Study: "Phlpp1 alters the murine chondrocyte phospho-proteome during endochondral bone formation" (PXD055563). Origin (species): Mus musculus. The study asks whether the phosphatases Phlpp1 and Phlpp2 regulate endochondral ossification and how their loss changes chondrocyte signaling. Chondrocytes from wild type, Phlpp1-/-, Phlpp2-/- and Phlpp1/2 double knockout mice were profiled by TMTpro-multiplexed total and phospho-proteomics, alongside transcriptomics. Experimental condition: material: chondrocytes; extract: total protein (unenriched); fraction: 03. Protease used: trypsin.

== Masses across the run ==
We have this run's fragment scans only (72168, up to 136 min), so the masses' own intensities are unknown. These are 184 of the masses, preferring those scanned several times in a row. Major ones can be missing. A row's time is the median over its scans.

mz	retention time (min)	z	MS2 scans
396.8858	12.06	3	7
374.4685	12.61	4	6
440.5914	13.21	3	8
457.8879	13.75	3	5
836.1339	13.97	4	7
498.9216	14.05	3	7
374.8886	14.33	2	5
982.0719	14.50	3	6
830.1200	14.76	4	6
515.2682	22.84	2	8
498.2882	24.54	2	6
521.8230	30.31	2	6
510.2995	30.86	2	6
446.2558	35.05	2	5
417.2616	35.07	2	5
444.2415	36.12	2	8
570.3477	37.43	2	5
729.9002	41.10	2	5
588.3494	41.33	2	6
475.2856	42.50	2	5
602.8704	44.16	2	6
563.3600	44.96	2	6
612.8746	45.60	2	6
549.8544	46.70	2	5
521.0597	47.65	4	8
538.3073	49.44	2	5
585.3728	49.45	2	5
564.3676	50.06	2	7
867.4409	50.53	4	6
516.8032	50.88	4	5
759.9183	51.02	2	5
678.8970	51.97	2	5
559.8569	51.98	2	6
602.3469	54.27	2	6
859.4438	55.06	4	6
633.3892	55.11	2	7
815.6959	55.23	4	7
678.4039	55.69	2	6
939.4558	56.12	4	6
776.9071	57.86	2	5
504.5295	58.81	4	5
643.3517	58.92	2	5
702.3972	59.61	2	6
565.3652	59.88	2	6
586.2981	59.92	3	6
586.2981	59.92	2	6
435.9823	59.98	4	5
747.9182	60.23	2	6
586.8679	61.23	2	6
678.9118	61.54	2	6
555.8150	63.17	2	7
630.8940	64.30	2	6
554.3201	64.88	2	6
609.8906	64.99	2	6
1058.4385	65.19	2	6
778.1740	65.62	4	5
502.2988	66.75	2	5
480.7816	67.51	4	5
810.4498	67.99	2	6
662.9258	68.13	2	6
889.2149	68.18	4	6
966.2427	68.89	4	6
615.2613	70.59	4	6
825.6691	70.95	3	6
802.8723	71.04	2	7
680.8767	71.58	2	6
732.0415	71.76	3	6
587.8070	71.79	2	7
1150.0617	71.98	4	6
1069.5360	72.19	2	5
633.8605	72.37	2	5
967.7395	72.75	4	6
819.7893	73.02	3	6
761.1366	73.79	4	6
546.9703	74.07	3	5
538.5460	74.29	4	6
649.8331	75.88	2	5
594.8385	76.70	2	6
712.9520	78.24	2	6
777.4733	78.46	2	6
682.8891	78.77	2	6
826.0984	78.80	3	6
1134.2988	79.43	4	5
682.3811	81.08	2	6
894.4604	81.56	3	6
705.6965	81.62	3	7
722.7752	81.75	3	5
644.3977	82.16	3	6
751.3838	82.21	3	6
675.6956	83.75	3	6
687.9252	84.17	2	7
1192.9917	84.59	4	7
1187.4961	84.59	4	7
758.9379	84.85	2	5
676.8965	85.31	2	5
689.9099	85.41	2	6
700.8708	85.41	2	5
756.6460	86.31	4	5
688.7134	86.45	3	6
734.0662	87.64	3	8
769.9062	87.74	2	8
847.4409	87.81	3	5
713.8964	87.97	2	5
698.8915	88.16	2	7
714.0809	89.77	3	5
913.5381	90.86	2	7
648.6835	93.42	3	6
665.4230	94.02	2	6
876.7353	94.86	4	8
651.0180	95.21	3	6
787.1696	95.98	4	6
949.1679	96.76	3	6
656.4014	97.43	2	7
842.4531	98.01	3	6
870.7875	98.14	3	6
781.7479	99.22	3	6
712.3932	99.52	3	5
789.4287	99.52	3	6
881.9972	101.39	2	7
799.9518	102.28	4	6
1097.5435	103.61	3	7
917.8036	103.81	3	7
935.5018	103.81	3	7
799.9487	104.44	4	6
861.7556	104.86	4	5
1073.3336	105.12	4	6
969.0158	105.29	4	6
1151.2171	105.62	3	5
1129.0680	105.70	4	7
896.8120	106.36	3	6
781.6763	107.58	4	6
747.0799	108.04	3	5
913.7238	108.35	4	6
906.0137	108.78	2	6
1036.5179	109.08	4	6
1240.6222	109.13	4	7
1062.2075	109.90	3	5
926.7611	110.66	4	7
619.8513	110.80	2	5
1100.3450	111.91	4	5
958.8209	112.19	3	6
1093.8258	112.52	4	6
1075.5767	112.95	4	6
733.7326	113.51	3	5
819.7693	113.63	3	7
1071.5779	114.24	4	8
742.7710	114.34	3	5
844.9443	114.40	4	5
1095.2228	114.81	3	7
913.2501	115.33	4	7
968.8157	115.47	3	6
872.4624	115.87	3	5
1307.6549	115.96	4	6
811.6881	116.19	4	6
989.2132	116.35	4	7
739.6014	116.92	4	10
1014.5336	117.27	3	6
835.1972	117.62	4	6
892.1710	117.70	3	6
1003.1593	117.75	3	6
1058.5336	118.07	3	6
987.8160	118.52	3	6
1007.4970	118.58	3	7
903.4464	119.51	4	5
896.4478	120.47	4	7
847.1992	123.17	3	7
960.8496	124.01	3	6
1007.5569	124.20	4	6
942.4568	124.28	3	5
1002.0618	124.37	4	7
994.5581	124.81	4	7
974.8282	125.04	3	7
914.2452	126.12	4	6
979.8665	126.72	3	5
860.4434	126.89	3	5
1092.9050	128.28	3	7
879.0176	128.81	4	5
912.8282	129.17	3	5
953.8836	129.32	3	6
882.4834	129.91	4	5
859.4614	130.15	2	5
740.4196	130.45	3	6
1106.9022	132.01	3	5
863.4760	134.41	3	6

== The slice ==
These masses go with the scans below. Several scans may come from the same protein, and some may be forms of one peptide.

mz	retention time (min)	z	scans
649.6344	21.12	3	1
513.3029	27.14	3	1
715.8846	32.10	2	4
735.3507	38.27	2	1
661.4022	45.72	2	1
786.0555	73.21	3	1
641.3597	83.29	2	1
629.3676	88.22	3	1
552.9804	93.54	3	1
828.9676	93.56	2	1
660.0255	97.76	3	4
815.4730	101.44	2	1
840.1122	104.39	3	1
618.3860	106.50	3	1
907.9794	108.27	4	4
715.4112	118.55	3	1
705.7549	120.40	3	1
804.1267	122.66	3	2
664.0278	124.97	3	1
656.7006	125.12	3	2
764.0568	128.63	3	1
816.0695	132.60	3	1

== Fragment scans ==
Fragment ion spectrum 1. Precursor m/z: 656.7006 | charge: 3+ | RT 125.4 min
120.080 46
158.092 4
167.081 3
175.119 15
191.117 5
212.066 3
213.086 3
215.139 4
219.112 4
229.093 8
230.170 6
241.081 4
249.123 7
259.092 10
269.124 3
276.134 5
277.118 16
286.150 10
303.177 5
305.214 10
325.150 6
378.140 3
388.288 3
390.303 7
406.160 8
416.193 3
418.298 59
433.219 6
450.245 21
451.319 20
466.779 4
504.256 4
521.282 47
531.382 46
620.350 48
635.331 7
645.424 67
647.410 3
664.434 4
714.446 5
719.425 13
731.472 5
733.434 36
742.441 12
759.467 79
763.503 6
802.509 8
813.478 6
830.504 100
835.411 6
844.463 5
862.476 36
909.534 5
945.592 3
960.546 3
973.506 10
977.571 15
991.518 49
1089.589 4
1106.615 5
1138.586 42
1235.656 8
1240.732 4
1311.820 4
Identified fragments: y_1 at 175.119, y_2 at 303.177, y_3 at 450.245, y_4 at 521.282, y_5 at 620.350, y_6 at 733.434, y_7 at 862.476, y_8 at 991.518, y_9 at 1138.586, b_1 at 418.298, b_2 at 531.382, b_3 at 645.424, b_4 at 759.467, b_5 at 830.504, b_6 at 977.571, b_7 at 1106.615, b_8 at 1235.656, y_1-NH3 at 158.092, y_2-NH3 at 286.150, y_3-NH3 at 433.219, y_4-NH3 at 504.256, y_7-H2O at 844.463, y_8-H2O at 973.506, b_4-NH3 at 742.441, b_5-NH3 at 813.478, b_6-NH3 at 960.546, b_7-NH3 at 1089.589, a_1 at 390.303, a_4 at 731.472, a_5 at 802.509, AF-CO internal at 191.117, AF internal at 219.112, NN internal at 229.093, EE-H2O internal at 241.081, FE-CO internal at 249.123, EE internal at 259.092, FQ internal at 276.134, FE internal at 277.118, FEE internal at 406.160, imm F at 120.080, cleaved tag at 305.214
Ranking:
#1 [+304.2071]-LLNNAFEELVAFQR [99%]

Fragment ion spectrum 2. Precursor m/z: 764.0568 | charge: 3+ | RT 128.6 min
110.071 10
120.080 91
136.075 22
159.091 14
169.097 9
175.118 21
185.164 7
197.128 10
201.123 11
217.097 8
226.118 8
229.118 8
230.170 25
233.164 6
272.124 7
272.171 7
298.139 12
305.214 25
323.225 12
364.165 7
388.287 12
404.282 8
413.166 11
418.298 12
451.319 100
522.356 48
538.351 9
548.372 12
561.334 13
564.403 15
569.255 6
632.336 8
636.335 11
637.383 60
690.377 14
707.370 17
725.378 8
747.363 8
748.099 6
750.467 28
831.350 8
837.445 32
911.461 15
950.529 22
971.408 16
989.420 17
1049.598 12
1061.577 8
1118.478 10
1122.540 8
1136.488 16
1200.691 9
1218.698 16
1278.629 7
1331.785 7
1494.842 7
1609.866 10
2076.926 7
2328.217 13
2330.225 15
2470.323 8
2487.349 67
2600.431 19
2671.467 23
Identified fragments: y_1 at 451.319, y_2 at 522.356, y_3 at 637.383, y_4 at 750.467, b_3 at 272.124, b_6 at 569.255, b_8 at 831.350, b_10 at 989.420, b_11 at 1136.488, b_10-H2O at 971.408, b_11-H2O at 1118.478, PAE internal at 298.139, DPAE internal at 413.166, imm F at 120.080, cleaved tag at 305.214
Ranking:
#1 VGDPAEDFGTFFSAVIDAK[+304.2071] [99%]

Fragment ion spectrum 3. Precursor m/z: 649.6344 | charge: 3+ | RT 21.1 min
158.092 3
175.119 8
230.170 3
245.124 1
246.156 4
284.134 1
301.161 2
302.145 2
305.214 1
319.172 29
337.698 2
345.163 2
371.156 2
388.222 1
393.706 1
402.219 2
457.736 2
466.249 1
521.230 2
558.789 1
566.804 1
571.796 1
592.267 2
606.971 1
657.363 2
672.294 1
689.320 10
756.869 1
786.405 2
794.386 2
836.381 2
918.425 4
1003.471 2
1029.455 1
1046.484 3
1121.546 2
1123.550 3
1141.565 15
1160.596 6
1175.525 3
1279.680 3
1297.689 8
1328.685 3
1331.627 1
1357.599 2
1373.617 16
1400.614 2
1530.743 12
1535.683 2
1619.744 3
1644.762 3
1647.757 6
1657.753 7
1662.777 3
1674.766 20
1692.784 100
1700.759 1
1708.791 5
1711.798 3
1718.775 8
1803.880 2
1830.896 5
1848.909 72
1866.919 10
Identified fragments: -
Ranking: unknown

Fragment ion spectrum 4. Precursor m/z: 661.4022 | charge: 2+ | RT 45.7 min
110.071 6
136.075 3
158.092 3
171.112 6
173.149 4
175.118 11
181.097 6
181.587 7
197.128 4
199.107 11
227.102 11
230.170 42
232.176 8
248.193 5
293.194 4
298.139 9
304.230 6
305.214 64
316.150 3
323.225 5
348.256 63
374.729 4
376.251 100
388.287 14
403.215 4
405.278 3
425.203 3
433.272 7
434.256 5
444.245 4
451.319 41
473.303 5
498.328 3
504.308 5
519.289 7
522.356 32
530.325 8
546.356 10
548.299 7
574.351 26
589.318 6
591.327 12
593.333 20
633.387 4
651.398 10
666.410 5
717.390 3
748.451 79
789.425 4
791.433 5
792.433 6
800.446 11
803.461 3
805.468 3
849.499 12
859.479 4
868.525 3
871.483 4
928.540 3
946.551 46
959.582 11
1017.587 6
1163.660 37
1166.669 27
Identified fragments: y_1 at 451.319, y_2 at 522.356, y_3 at 651.398, y_4 at 748.451, y_4(2+) at 374.729, y_5 at 849.499, y_6 at 946.551, b_1 at 376.251, b_2 at 473.303, b_3 at 574.351, b_5 at 800.446, b_6 at 871.483, y_3-H2O at 633.387, y_6-H2O at 928.540, a_1 at 348.256, a_3 at 546.356, PT-CO internal at 171.112, PT-H2O internal at 181.097, PT internal at 199.107, PE internal at 227.102, PEA internal at 298.139, PTPE internal at 425.203, cleaved tag at 305.214
Ranking:
#1 [+304.2071]-APTPEAK[+304.2071] [99%]

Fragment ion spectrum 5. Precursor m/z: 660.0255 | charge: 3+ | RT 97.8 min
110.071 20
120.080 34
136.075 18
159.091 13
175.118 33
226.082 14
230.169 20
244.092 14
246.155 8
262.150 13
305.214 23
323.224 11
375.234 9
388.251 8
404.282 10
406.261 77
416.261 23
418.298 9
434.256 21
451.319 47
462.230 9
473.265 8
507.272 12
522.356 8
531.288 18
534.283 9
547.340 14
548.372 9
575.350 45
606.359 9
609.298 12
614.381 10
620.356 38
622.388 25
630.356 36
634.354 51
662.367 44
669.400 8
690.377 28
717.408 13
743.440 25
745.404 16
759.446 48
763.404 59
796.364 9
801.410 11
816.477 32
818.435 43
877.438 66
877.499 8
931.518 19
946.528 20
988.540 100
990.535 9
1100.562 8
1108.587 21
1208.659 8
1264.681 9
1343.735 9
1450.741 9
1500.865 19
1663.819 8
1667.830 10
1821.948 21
Identified fragments: y_1 at 175.118, y_2 at 262.150, y_3 at 375.234, y_5 at 575.350, y_6 at 690.377, y_7 at 818.435, y_8 at 931.518, y_9 at 988.540, b_1 at 406.261, b_3 at 634.354, b_5 at 877.438, y_7-NH3 at 801.410, a_3 at 606.359, EN-H2O internal at 226.082, EN internal at 244.092, cleaved tag at 305.214
Ranking:
#1 [+304.2071]-TPMENIGLQDSLLSR [99%]
Likely co-fragmented peptide: [+304.2071]-ELDTLNNEIVDLQR/3 at m/z 659.36, with y_3 at 416.261, y_4 at 531.288, b_2 at 547.340, y_5 at 630.356, b_3 at 662.367, y_6 at 743.440, b_6 at 990.535, y_9 at 1100.562

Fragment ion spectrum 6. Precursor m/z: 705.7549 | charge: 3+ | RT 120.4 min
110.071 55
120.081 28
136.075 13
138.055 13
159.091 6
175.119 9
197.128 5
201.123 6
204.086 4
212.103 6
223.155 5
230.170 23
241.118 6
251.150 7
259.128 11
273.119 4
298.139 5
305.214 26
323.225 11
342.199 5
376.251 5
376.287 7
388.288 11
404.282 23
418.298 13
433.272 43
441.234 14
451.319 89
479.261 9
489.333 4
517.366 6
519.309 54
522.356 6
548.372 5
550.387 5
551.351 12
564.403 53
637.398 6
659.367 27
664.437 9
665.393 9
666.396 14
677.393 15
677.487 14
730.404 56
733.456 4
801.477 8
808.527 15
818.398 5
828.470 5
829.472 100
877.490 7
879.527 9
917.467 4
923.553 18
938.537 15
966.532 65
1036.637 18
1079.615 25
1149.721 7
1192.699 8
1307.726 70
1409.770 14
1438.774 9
Identified fragments: y_1 at 451.319, y_2 at 564.403, y_3 at 677.487, y_4 at 808.527, y_5 at 923.553, y_6 at 1036.637, y_7 at 1149.721, b_1 at 433.272, b_3 at 659.367, b_4 at 730.404, b_5 at 829.472, b_6 at 966.532, b_7 at 1079.615, b_8 at 1192.699, b_9 at 1307.726, b_10 at 1438.774, a_5 at 801.477, a_6 at 938.537, HL-CO internal at 223.155, HL internal at 251.150, PEA internal at 298.139, LLD internal at 342.199, HLLD internal at 479.261, imm H at 110.071, cleaved tag at 305.214
Ranking:
#1 [+304.2071]-QPEAVHLLDMILK[+304.2071] [99%]

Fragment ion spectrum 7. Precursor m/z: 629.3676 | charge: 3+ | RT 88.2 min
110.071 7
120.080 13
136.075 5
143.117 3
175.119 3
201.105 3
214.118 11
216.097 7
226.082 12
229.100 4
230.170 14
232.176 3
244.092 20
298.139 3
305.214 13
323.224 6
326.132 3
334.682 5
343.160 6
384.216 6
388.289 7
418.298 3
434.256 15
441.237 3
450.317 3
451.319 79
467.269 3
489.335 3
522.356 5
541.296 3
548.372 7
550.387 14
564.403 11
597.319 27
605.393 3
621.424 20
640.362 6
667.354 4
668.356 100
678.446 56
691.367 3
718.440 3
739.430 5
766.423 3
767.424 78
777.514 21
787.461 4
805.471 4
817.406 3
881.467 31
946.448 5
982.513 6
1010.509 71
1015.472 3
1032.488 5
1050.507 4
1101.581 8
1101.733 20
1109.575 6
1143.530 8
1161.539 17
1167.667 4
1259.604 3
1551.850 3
Identified fragments: y_1 at 451.319, y_2 at 564.403, y_3 at 621.424, y_4 at 678.446, y_5 at 777.514, b_1 at 434.256, b_2 at 597.319, b_3 at 668.356, b_4 at 767.424, b_5 at 881.467, b_6 at 1010.509, b_7 at 1109.575, a_3 at 640.362, a_4 at 739.430, a_6 at 982.513, VN internal at 214.118, NE-CO internal at 216.097, NE-H2O internal at 226.082, NE internal at 244.092, VNE internal at 343.160, imm Y at 136.075, cleaved tag at 305.214
Ranking:
#1 [+304.2071]-EYAVNEVVGGIK[+304.2071] [99%]

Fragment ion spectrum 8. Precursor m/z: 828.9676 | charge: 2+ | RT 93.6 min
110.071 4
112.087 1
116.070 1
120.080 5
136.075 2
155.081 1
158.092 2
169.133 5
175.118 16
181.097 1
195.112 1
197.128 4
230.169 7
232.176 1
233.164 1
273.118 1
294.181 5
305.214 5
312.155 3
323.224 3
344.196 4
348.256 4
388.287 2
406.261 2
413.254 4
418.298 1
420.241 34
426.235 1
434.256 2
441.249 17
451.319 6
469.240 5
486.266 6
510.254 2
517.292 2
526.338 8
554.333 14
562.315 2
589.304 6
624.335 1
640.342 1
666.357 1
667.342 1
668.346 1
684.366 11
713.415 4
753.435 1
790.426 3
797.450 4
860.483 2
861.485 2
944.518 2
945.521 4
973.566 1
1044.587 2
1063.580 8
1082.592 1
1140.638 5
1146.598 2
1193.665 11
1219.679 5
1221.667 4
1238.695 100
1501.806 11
Identified fragments: y_1 at 175.118, y_4 at 486.266, y_6 at 684.366, y_7 at 797.450, y_8 at 944.518, y_10 at 1140.638, b_1 at 420.241, b_2 at 517.292, b_4 at 713.415, b_5 at 860.483, b_6 at 973.566, y_1-NH3 at 158.092, y_2-NH3 at 273.118, y_4-NH3 at 469.240, y_6-H2O at 666.357, y_6-NH3 at 667.342, y_10-NH3(2+) at 562.315, y_11-H2O at 1219.679, PPV internal at 294.181, PVD internal at 312.155, PVF internal at 344.196, PPVF internal at 441.249, PTPVD internal at 510.254, PPVFI internal at 554.333, imm R-NH3 at 112.087, imm F at 120.080, cleaved tag at 305.214
Ranking:
#1 [+304.2071]-DPPVFIPTPVDR [99%]

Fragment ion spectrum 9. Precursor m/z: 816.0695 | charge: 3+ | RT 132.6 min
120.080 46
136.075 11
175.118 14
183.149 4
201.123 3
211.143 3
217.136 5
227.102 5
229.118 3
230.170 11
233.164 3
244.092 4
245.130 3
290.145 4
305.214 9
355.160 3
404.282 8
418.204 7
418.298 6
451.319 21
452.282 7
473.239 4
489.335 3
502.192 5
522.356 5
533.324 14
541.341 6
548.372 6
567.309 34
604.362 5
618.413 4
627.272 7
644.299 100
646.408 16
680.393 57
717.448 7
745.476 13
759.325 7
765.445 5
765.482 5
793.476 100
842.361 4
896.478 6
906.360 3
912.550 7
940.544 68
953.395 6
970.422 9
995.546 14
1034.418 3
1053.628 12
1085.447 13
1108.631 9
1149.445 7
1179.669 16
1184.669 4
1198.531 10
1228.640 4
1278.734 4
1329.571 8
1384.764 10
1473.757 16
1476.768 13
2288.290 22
Identified fragments: y_1 at 175.118, y_2 at 290.145, y_3 at 418.204, y_5 at 644.299, y_6 at 759.325, y_7 at 906.360, y_8 at 1034.418, y_9 at 1149.445, b_1 at 452.282, b_2 at 567.309, b_3 at 680.393, b_4 at 793.476, b_5 at 940.544, b_6 at 1053.628, b_7 at 1184.669, y_5-NH3 at 627.272, y_7-CH4SO at 842.361, y_8-CH4SO at 970.422, y_9-CH4SO at 1085.447, y_10-CH4SO at 1198.531, y_11-CH4SO at 1329.571, a_4 at 765.482, a_5 at 912.550, DL-CO internal at 201.123, IM-CO internal at 217.136, PE internal at 227.102, DL internal at 229.118, DQ internal at 244.092, IM internal at 245.130, PEQ internal at 355.160, IMLD internal at 473.239, imm F at 120.080, cleaved tag at 305.214
Ranking:
#1 [+304.2071]-FDLLFIMLDQM[+15.9949]DPEQDR [99%]

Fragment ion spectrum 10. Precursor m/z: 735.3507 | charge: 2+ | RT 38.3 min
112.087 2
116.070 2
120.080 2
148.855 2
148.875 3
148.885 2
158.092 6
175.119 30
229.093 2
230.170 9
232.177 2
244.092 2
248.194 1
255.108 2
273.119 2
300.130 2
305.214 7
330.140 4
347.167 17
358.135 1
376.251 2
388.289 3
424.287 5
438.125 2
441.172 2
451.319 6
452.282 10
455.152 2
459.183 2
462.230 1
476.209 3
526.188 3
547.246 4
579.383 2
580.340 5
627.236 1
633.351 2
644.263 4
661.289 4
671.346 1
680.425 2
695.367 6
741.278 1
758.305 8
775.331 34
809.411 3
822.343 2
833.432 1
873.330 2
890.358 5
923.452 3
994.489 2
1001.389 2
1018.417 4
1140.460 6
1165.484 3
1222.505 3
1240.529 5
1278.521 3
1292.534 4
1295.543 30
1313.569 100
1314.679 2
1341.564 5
Identified fragments: y_1 at 175.119, y_3 at 347.167, y_4 at 476.209, y_5 at 547.246, y_6 at 661.289, y_7 at 775.331, y_8 at 890.358, y_9 at 1018.417, b_1 at 452.282, b_2 at 580.340, b_3 at 695.367, b_4 at 809.411, b_5 at 923.452, b_6 at 994.489, y_1-NH3 at 158.092, y_2-NH3 at 273.119, y_3-NH3 at 330.140, y_4-NH3 at 459.183, y_6-NH3 at 644.263, y_7-NH3 at 758.305, y_8-NH3 at 873.330, y_9-NH3 at 1001.389, a_1 at 424.287, NN internal at 229.093, QD internal at 244.092, NNA internal at 300.130, QDN internal at 358.135, imm R-NH3 at 112.087, imm F at 120.080, cleaved tag at 305.214
Ranking:
#1 [+304.2071]-FQDNNAEGDR [99%]

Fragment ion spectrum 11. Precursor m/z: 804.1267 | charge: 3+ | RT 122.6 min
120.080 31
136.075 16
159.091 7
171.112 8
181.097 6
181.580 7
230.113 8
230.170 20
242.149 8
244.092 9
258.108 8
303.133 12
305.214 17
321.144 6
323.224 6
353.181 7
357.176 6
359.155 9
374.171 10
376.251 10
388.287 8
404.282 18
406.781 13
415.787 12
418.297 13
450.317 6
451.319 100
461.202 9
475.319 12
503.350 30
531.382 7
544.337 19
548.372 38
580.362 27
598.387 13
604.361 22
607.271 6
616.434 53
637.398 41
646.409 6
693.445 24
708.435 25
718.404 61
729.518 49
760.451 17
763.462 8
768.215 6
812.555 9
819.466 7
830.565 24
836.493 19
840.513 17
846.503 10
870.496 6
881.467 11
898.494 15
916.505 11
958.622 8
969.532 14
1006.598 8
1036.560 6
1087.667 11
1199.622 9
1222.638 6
Identified fragments: y_1 at 451.319, y_2 at 637.398, y_3 at 708.435, y_4 at 836.493, y_6 at 1006.598, b_1 at 404.282, b_2 at 503.350, b_3 at 616.434, b_4 at 729.518, b_5 at 830.565, b_6 at 958.622, b_7 at 1087.667, y_4-NH3 at 819.466, b_5-H2O at 812.555, AGI internal at 242.149, DAG internal at 244.092, DAGI internal at 357.176, TQE internal at 359.155, imm W at 159.091, cleaved tag at 305.214
Ranking:
#1 [+304.2071]-VVLLTQEMDAGIQAWK[+304.2071] [99%]

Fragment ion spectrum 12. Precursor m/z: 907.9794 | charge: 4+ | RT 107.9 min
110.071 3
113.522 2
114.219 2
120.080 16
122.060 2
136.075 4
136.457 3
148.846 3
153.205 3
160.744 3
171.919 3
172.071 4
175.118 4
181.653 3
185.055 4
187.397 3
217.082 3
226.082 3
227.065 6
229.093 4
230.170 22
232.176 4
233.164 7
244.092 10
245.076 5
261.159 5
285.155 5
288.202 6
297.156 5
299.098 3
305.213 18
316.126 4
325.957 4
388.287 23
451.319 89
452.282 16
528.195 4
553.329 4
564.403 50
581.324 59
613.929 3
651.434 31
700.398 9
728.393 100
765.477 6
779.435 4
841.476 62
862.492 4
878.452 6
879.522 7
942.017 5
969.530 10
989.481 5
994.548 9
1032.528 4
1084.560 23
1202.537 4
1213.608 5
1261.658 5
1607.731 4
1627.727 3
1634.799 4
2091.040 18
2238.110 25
Identified fragments: y_1 at 451.319, y_2 at 564.403, y_3 at 651.434, y_4 at 765.477, y_5 at 879.522, y_6 at 994.548, b_1 at 452.282, b_2 at 581.324, b_3 at 728.393, b_4 at 841.476, b_5 at 969.530, b_6 at 1084.560, b_7 at 1213.608, b_13 at 2091.040, b_14 at 2238.110, y_5-NH3 at 862.492, a_2 at 553.329, a_3 at 700.398, GN internal at 172.071, ES internal at 217.082, DE-H2O internal at 227.065, NN internal at 229.093, FI-CO internal at 233.164, QD internal at 244.092, DE internal at 245.076, FI internal at 261.159, LGN internal at 285.155, NNS internal at 316.126, imm F at 120.080, cleaved tag at 305.213
Ranking:
#1 [+304.2071]-FEFIQDESGGDK[+304.2071]EFLGNLDNNSLK[+304.2071] [99%]

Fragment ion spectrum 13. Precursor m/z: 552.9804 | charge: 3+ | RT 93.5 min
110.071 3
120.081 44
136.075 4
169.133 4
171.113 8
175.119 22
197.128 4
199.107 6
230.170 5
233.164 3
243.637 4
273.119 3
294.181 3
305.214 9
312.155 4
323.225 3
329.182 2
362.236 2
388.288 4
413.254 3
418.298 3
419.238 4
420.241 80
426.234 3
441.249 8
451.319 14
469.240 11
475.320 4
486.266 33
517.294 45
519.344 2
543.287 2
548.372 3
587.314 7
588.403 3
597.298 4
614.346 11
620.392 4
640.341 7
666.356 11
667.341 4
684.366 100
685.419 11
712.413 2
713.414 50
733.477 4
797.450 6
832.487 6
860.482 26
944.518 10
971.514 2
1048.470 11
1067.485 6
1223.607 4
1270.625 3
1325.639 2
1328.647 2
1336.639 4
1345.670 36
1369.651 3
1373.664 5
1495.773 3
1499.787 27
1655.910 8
The same neutral mass as scan 8, in a different charge state and at about the same time. Shared peaks include scan 8's b_2, b_4, b_5, y_1, y_4, y_6, y_7 and y_8.
Identified fragments: y_1 at 175.119, y_4 at 486.266, y_4(2+) at 243.637, y_5 at 587.314, y_6 at 684.366, y_7 at 797.450, y_8 at 944.518, b_1 at 420.241, b_2 at 517.294, b_3 at 614.346, b_4 at 713.414, b_5 at 860.482, y_2-NH3 at 273.119, y_4-NH3 at 469.240, y_6-H2O at 666.356, y_6-NH3 at 667.341, a_4 at 685.419, a_5 at 832.487, PV-CO internal at 169.133, PT-CO internal at 171.113, PV internal at 197.128, PT internal at 199.107, PPV internal at 294.181, PVD internal at 312.155, PPVF internal at 441.249, imm F at 120.081, cleaved tag at 305.214
Ranking:
#1 [+304.2071]-DPPVFIPTPVDR [99%]

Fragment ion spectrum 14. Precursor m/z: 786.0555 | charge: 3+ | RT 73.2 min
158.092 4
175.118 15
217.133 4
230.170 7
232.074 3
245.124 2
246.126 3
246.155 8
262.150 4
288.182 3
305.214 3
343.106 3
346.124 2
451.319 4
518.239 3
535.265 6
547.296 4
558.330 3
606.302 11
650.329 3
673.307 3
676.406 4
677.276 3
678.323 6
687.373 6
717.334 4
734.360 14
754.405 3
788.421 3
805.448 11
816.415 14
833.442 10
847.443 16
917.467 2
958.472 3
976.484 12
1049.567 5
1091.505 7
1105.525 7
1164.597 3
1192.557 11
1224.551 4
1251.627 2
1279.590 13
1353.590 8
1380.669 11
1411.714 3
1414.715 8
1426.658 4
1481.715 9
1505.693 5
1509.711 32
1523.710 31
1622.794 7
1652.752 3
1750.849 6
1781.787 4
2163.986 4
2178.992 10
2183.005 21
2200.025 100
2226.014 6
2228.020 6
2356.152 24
Identified fragments: y_1 at 175.118, y_2 at 262.150, y_4 at 535.265, y_5 at 606.302, y_6 at 734.360, y_7 at 847.443, y_8 at 976.484, y_9 at 1105.525, y_10 at 1192.557, y_11 at 1279.590, y_12 at 1426.658, y_13 at 1523.710, y_14 at 1652.752, y_15 at 1781.787, b_2(2+) at 288.182, b_4 at 833.442, b_7 at 1164.597, b_8 at 1251.627, b_9 at 1380.669, b_10 at 1509.711, b_11 at 1622.794, b_12 at 1750.849, y_1-NH3 at 158.092, y_2-NH3 at 245.124, y_4-NH3 at 518.239, y_6-NH3 at 717.334, y_8-H2O at 958.472, y_13-H2O at 1505.693, b_2-NH3 at 558.330, b_3-NH3 at 687.373, b_4-NH3 at 816.415, a_3 at 676.406, a_4 at 805.448, a_10 at 1481.715, prec at 2356.152, AC[+57.0215] internal at 232.074, SEE internal at 346.124, PFSSEE internal at 677.276, cleaved tag at 305.214
Ranking:
#1 [+304.2071]-NREEPFSSEEIQAC[+57.0215]LSR [99%]

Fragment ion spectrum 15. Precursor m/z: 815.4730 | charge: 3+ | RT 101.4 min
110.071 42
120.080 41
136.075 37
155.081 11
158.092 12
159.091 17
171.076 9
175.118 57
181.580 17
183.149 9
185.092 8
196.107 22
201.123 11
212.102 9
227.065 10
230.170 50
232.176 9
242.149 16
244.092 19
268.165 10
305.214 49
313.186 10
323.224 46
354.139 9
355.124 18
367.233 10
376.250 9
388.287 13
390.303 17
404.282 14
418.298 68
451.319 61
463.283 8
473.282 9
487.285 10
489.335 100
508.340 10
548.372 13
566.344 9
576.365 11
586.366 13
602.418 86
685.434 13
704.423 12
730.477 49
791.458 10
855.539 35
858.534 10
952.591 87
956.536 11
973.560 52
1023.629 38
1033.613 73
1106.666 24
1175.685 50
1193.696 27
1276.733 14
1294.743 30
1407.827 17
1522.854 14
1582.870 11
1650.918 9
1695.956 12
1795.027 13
Identified fragments: y_1 at 175.118, y_4 at 473.282, y_5 at 586.366, y_6 at 685.434, y_8 at 855.539, y_9 at 952.591, y_10 at 1023.629, b_1 at 418.298, b_2 at 489.335, b_3 at 602.418, b_4 at 730.477, b_5 at 858.534, b_6 at 973.560, y_1-NH3 at 158.092, y_11-CH4SO at 1106.666, y_12-CH4SO at 1193.696, y_13-CH4SO at 1294.743, y_14-CH4SO at 1407.827, y_15-CH4SO at 1522.854, y_16-CH4SO at 1650.918, b_6-NH3 at 956.536, b_13-CH4SO at 1582.870, b_14-CH4SO at 1695.956, b_15-CH4SO at 1795.027, a_1 at 390.303, PG internal at 155.081, LQ internal at 242.149, QD internal at 244.092, PGL internal at 268.165, ALQ internal at 313.186, PGLV internal at 367.233, cleaved tag at 305.214
Ranking:
#1 [+304.2071]-LALQQDLTSM[+15.9949]APGLVIQAVR [90%]

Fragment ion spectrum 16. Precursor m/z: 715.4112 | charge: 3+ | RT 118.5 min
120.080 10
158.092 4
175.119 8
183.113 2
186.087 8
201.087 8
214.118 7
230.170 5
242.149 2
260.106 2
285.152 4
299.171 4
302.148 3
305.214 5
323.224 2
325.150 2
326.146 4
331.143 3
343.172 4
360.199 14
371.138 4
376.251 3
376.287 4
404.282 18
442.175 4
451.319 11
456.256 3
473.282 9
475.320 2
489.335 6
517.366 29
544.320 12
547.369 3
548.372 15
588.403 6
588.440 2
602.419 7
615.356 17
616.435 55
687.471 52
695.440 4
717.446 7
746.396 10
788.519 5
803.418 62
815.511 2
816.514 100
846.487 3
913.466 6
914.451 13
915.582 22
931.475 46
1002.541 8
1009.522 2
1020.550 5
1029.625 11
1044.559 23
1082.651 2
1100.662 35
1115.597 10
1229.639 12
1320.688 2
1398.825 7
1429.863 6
Identified fragments: y_1 at 175.119, y_3 at 360.199, y_4 at 473.282, y_5 at 544.320, y_6 at 615.356, y_7 at 746.396, y_8 at 803.418, y_9 at 931.475, y_10 at 1044.559, y_11 at 1115.597, y_12 at 1229.639, b_1 at 404.282, b_2 at 517.366, b_3 at 616.435, b_4 at 687.471, b_5 at 816.514, b_6 at 915.582, b_7 at 1029.625, b_8 at 1100.662, b_11 at 1398.825, y_1-NH3 at 158.092, y_3-NH3 at 343.172, y_4-NH3 at 456.256, y_9-NH3 at 914.451, b_8-H2O at 1082.651, a_1 at 376.287, a_3 at 588.440, a_5 at 788.519, NA internal at 186.087, AE internal at 201.087, VN internal at 214.118, LQ internal at 242.149, GMA internal at 260.106, NAL internal at 299.171, GMAA internal at 331.143, cleaved tag at 305.214
Ranking:
#1 [+304.2071]-VLVAEVNALQGMAAIGQR [99%]

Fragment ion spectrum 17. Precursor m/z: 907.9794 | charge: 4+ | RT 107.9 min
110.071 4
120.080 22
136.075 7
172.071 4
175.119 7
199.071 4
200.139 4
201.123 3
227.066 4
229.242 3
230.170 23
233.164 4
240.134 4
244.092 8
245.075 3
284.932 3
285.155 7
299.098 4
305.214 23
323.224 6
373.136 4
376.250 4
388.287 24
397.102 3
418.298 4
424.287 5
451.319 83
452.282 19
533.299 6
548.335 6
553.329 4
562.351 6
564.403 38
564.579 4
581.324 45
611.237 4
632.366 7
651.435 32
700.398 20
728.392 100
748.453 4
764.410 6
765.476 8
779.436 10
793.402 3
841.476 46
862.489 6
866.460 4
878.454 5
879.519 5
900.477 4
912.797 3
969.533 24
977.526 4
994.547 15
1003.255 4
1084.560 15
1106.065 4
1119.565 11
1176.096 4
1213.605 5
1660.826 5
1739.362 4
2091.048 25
Same precursor as scan 12 and at about the same time. Shared peaks include scan 12's b_7, b_13, y_1, y_2, y_3, y_4, y_5 and y_6.
Identified fragments: y_1 at 451.319, y_2 at 564.403, y_3 at 651.435, y_4 at 765.476, y_5 at 879.519, y_6 at 994.547, b_1 at 452.282, b_2 at 581.324, b_3 at 728.392, b_4 at 841.476, b_5 at 969.533, b_6 at 1084.560, b_7 at 1213.605, b_13 at 2091.048, b_14(2+) at 1119.565, b_15(2+) at 1176.096, y_4-NH3 at 748.453, y_5-NH3 at 862.489, y_6-NH3 at 977.526, a_1 at 424.287, a_2 at 553.329, a_3 at 700.398, GN internal at 172.071, SL internal at 201.123, DE-H2O internal at 227.066, QD internal at 244.092, DE internal at 245.075, LGN internal at 285.155, QDE internal at 373.136, DK[+304.2071] internal at 548.335, K[+304.2071]E internal at 562.351, imm F at 120.080, cleaved tag at 305.214
Ranking:
#1 [+304.2071]-FEFIQDESGGDK[+304.2071]EFLGNLDNNSLK[+304.2071] [99%]

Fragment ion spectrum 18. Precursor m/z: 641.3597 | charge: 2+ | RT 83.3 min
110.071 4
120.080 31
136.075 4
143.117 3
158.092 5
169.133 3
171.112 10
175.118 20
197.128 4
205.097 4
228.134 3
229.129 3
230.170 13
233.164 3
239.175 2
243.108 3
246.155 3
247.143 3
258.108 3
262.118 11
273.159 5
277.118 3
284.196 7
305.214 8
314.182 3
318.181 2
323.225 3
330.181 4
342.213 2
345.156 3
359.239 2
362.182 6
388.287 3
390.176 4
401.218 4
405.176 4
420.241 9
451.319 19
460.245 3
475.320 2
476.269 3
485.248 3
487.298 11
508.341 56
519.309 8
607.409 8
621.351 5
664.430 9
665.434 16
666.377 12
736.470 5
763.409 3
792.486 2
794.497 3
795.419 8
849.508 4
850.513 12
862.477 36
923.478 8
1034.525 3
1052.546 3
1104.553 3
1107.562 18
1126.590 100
Identified fragments: y_1 at 175.118, y_2 at 246.155, y_3 at 359.239, y_4 at 487.298, y_6 at 763.409, y_7 at 862.477, b_1 at 420.241, b_2 at 519.309, b_3 at 666.377, b_4 at 795.419, b_5 at 923.478, y_1-NH3 at 158.092, y_2-NH3 at 229.129, y_3-NH3 at 342.213, FEQ internal at 405.176, imm F at 120.080, cleaved tag at 305.214
Ranking:
#1 [+304.2071]-DVFEQLAR [99%]

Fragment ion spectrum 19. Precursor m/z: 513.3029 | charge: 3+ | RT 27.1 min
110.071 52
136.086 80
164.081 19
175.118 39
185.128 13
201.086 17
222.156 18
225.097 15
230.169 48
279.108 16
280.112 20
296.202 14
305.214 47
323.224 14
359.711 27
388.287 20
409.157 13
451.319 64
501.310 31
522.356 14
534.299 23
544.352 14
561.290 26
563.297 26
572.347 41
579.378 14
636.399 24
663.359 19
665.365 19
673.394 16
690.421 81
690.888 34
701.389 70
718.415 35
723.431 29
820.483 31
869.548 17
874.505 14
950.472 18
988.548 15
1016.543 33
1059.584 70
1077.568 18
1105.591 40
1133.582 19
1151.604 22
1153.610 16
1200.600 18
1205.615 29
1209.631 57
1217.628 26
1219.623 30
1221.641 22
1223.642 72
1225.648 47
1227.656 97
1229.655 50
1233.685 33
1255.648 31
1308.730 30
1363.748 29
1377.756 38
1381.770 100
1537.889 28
Identified fragments: y_1 at 451.319, y_2 at 522.356, y_3 at 579.378, y_4 at 636.399, y_5 at 723.431, y_6 at 820.483, b_4 at 718.415, b_4(2+) at 359.711, b_8 at 1016.543, b_2-NH3 at 501.310, b_3-NH3 at 572.347, b_4-NH3 at 701.389, a_4 at 690.421, a_8 at 988.548, prec at 1537.889, cleaved tag at 305.214
Ranking:
#1 [+304.2071]-RGAEPSGGAK[+304.2071] [99%]

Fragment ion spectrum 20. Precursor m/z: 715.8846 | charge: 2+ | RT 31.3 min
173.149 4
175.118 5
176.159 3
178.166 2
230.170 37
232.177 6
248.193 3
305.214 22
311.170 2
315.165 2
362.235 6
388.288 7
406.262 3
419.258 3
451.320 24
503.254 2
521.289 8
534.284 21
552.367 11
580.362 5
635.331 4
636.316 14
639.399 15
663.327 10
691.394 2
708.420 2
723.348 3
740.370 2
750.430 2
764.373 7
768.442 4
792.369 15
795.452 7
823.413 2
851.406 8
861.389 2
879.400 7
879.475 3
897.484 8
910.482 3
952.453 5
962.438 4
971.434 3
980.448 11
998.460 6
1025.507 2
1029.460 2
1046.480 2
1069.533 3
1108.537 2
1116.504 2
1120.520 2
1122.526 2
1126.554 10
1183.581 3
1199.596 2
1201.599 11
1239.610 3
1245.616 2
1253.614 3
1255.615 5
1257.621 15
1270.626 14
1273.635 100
Identified fragments: y_1 at 451.320, y_2 at 580.362, y_3 at 708.420, y_4 at 795.452, y_5 at 910.482, y_6 at 1025.507, b_1 at 406.262, b_2 at 521.289, b_3 at 636.316, b_4 at 723.348, b_5 at 851.406, b_6 at 980.448, y_3-NH3 at 691.394, b_6-H2O at 962.438, a_5 at 823.413, a_6 at 952.453, cleaved tag at 305.214
Ranking:
#1 [+304.2071]-TDDSQEK[+304.2071] [99%]

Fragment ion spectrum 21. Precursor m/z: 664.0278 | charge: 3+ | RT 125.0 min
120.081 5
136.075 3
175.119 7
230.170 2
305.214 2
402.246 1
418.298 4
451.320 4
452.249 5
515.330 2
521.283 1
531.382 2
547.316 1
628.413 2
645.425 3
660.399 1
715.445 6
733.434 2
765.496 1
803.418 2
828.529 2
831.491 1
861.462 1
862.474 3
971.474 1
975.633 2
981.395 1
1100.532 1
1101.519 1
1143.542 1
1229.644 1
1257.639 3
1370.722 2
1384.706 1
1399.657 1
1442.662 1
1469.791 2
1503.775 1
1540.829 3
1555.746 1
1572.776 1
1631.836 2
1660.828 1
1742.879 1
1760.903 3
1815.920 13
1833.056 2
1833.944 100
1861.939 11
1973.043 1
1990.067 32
Compared with scan 1, this peptide measures about 21.98 Da heavier. Shared peaks include that scan's b_1, b_2, b_3, y_1, y_4, y_6 and y_7. Shifted by that mass: scan 1's b_8 to 1257.639.
Identified fragments: y_1 at 175.119, y_4 at 521.283, y_6 at 733.434, y_7 at 862.474, y_13 at 1572.776, b_1 at 418.298, b_2 at 531.382, b_3 at 645.425, b_8 at 1257.639, b_9 at 1370.722, b_10 at 1469.791, b_11 at 1540.829, y_9-NH3 at 1143.542, y_12-NH3 at 1442.662, y_13-NH3 at 1555.746, a_8 at 1229.644, prec at 1990.067, imm F at 120.081, cleaved tag at 305.214
Ranking:
#1 [+304.2071]-LLNNAFEELVAFQR + a sodium ion in place of a proton (+21.982 Da) (site open) [90%]

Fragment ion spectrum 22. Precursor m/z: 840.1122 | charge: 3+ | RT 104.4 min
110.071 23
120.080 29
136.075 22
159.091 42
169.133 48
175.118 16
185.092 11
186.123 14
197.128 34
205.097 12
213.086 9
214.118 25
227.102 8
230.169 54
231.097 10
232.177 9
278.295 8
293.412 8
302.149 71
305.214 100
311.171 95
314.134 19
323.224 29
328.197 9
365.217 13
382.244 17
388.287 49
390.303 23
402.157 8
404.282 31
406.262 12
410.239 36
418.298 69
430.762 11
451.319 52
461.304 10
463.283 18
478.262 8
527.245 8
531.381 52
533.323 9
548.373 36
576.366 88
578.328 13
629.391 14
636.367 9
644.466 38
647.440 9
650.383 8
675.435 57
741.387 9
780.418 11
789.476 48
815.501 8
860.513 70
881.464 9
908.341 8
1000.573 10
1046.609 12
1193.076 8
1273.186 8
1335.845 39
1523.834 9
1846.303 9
Identified fragments: y_1 at 205.097, y_2 at 302.149, b_1 at 406.262, b_2 at 463.283, b_3 at 576.366, b_4 at 675.435, b_5 at 789.476, b_6 at 860.513, a_3 at 548.373, a_4 at 647.440, imm Y at 136.075, imm W at 159.091, cleaved tag at 305.214
Ranking:
#1 [+304.2071]-TGIVNAWTASNYDSK[+304.2071]PW [99%]

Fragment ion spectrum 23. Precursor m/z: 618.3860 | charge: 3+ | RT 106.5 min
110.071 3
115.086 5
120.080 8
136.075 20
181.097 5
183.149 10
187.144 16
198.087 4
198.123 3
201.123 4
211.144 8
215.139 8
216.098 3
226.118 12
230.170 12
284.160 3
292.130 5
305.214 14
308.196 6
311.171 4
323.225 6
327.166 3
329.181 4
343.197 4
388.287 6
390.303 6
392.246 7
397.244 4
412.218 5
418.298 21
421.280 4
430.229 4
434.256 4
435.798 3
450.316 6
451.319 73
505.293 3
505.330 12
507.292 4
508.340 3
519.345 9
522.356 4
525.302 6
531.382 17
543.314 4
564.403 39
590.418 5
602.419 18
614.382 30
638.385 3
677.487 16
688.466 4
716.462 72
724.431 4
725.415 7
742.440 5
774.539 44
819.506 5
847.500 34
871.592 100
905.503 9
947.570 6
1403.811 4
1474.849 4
Identified fragments: y_1 at 451.319, y_2 at 564.403, y_3 at 677.487, y_4 at 774.539, y_5 at 871.592, b_2 at 215.139, b_3 at 343.197, b_4 at 430.229, b_5 at 543.314, b_4-H2O at 412.218, b_5-H2O at 525.302, b_6-H2O at 638.385, a_2 at 187.144, PL-CO internal at 183.149, QS-H2O internal at 198.087, PQ-CO internal at 198.123, SL internal at 201.123, PL internal at 211.144, QS internal at 216.098, PQ internal at 226.118, PPL internal at 308.196, LQS-H2O internal at 311.171, TPQ internal at 327.166, LQS internal at 329.181, PPLL internal at 421.280, cleaved tag at 305.214
Ranking:
#1 TLQSLLTPQPPLLK[+304.2071] [99%]

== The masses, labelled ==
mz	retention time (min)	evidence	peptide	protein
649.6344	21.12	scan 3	unknown	-
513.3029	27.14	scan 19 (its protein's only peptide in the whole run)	[+304.2071]-RGAEPSGGAK[+304.2071]	Tmem38b (rests on one peptide)
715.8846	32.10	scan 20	[+304.2071]-TDDSQEK[+304.2071]	Mcm3
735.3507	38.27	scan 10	[+304.2071]-FQDNNAEGDR	Nup205
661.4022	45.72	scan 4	[+304.2071]-APTPEAK[+304.2071]	Wnk1
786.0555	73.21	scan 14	[+304.2071]-NREEPFSSEEIQAC[+57.0215]LSR	Mcm3
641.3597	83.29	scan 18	[+304.2071]-DVFEQLAR	Mcm3
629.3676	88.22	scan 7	[+304.2071]-EYAVNEVVGGIK[+304.2071]	Morf4l2
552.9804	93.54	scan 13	[+304.2071]-DPPVFIPTPVDR	Nup205
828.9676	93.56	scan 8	[+304.2071]-DPPVFIPTPVDR	Nup205
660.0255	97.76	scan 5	[+304.2071]-TPMENIGLQDSLLSR	Mcm3
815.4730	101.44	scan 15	[+304.2071]-LALQQDLTSM[+15.9949]APGLVIQAVR	Erlin2
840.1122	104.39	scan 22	[+304.2071]-TGIVNAWTASNYDSK[+304.2071]PW	Mfge8
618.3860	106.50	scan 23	TLQSLLTPQPPLLK[+304.2071]	Nup205
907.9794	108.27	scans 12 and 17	[+304.2071]-FEFIQDESGGDK[+304.2071]EFLGNLDNNSLK[+304.2071]	Mfge8
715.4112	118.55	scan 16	[+304.2071]-VLVAEVNALQGMAAIGQR	Nup205
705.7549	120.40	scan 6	[+304.2071]-QPEAVHLLDMILK[+304.2071]	Nup205
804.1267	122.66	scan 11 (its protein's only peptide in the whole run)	[+304.2071]-VVLLTQEMDAGIQAWK[+304.2071]	Mrpl52 (rests on one peptide)
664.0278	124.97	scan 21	[+304.2071]-LLNNAFEELVAFQR with a sodium ion in place of a proton (+21.982 Da) (unlocalised)	Mcm3
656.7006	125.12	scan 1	[+304.2071]-LLNNAFEELVAFQR	Mcm3
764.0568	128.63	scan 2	VGDPAEDFGTFFSAVIDAK[+304.2071]	Aldh4a1
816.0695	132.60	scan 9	[+304.2071]-FDLLFIMLDQM[+15.9949]DPEQDR	Mcm3

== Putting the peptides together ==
- Scans 1, 5, 9, 14, 18, 20 and 21: 6 peptides of DNA replication licensing factor MCM3 (Mcm3, P25206). These scans cover residues 65-78, 294-301, 464-495, 722-728 and 779-795 of its 812 residues.
- Scans 6, 8, 10, 13, 16 and 23: 5 peptides of MKIAA0225 protein (Nup205, Q6ZQG1). These scans cover residues 91-103, 1294-1311, 1594-1607, 1663-1674 and 1792-1801 of its 2067 residues.
- Scans 12, 17 and 22: 2 peptides of Lactadherin (Mfge8, P21956). These scans cover residues 189-205 and 247-270 of its 463 residues.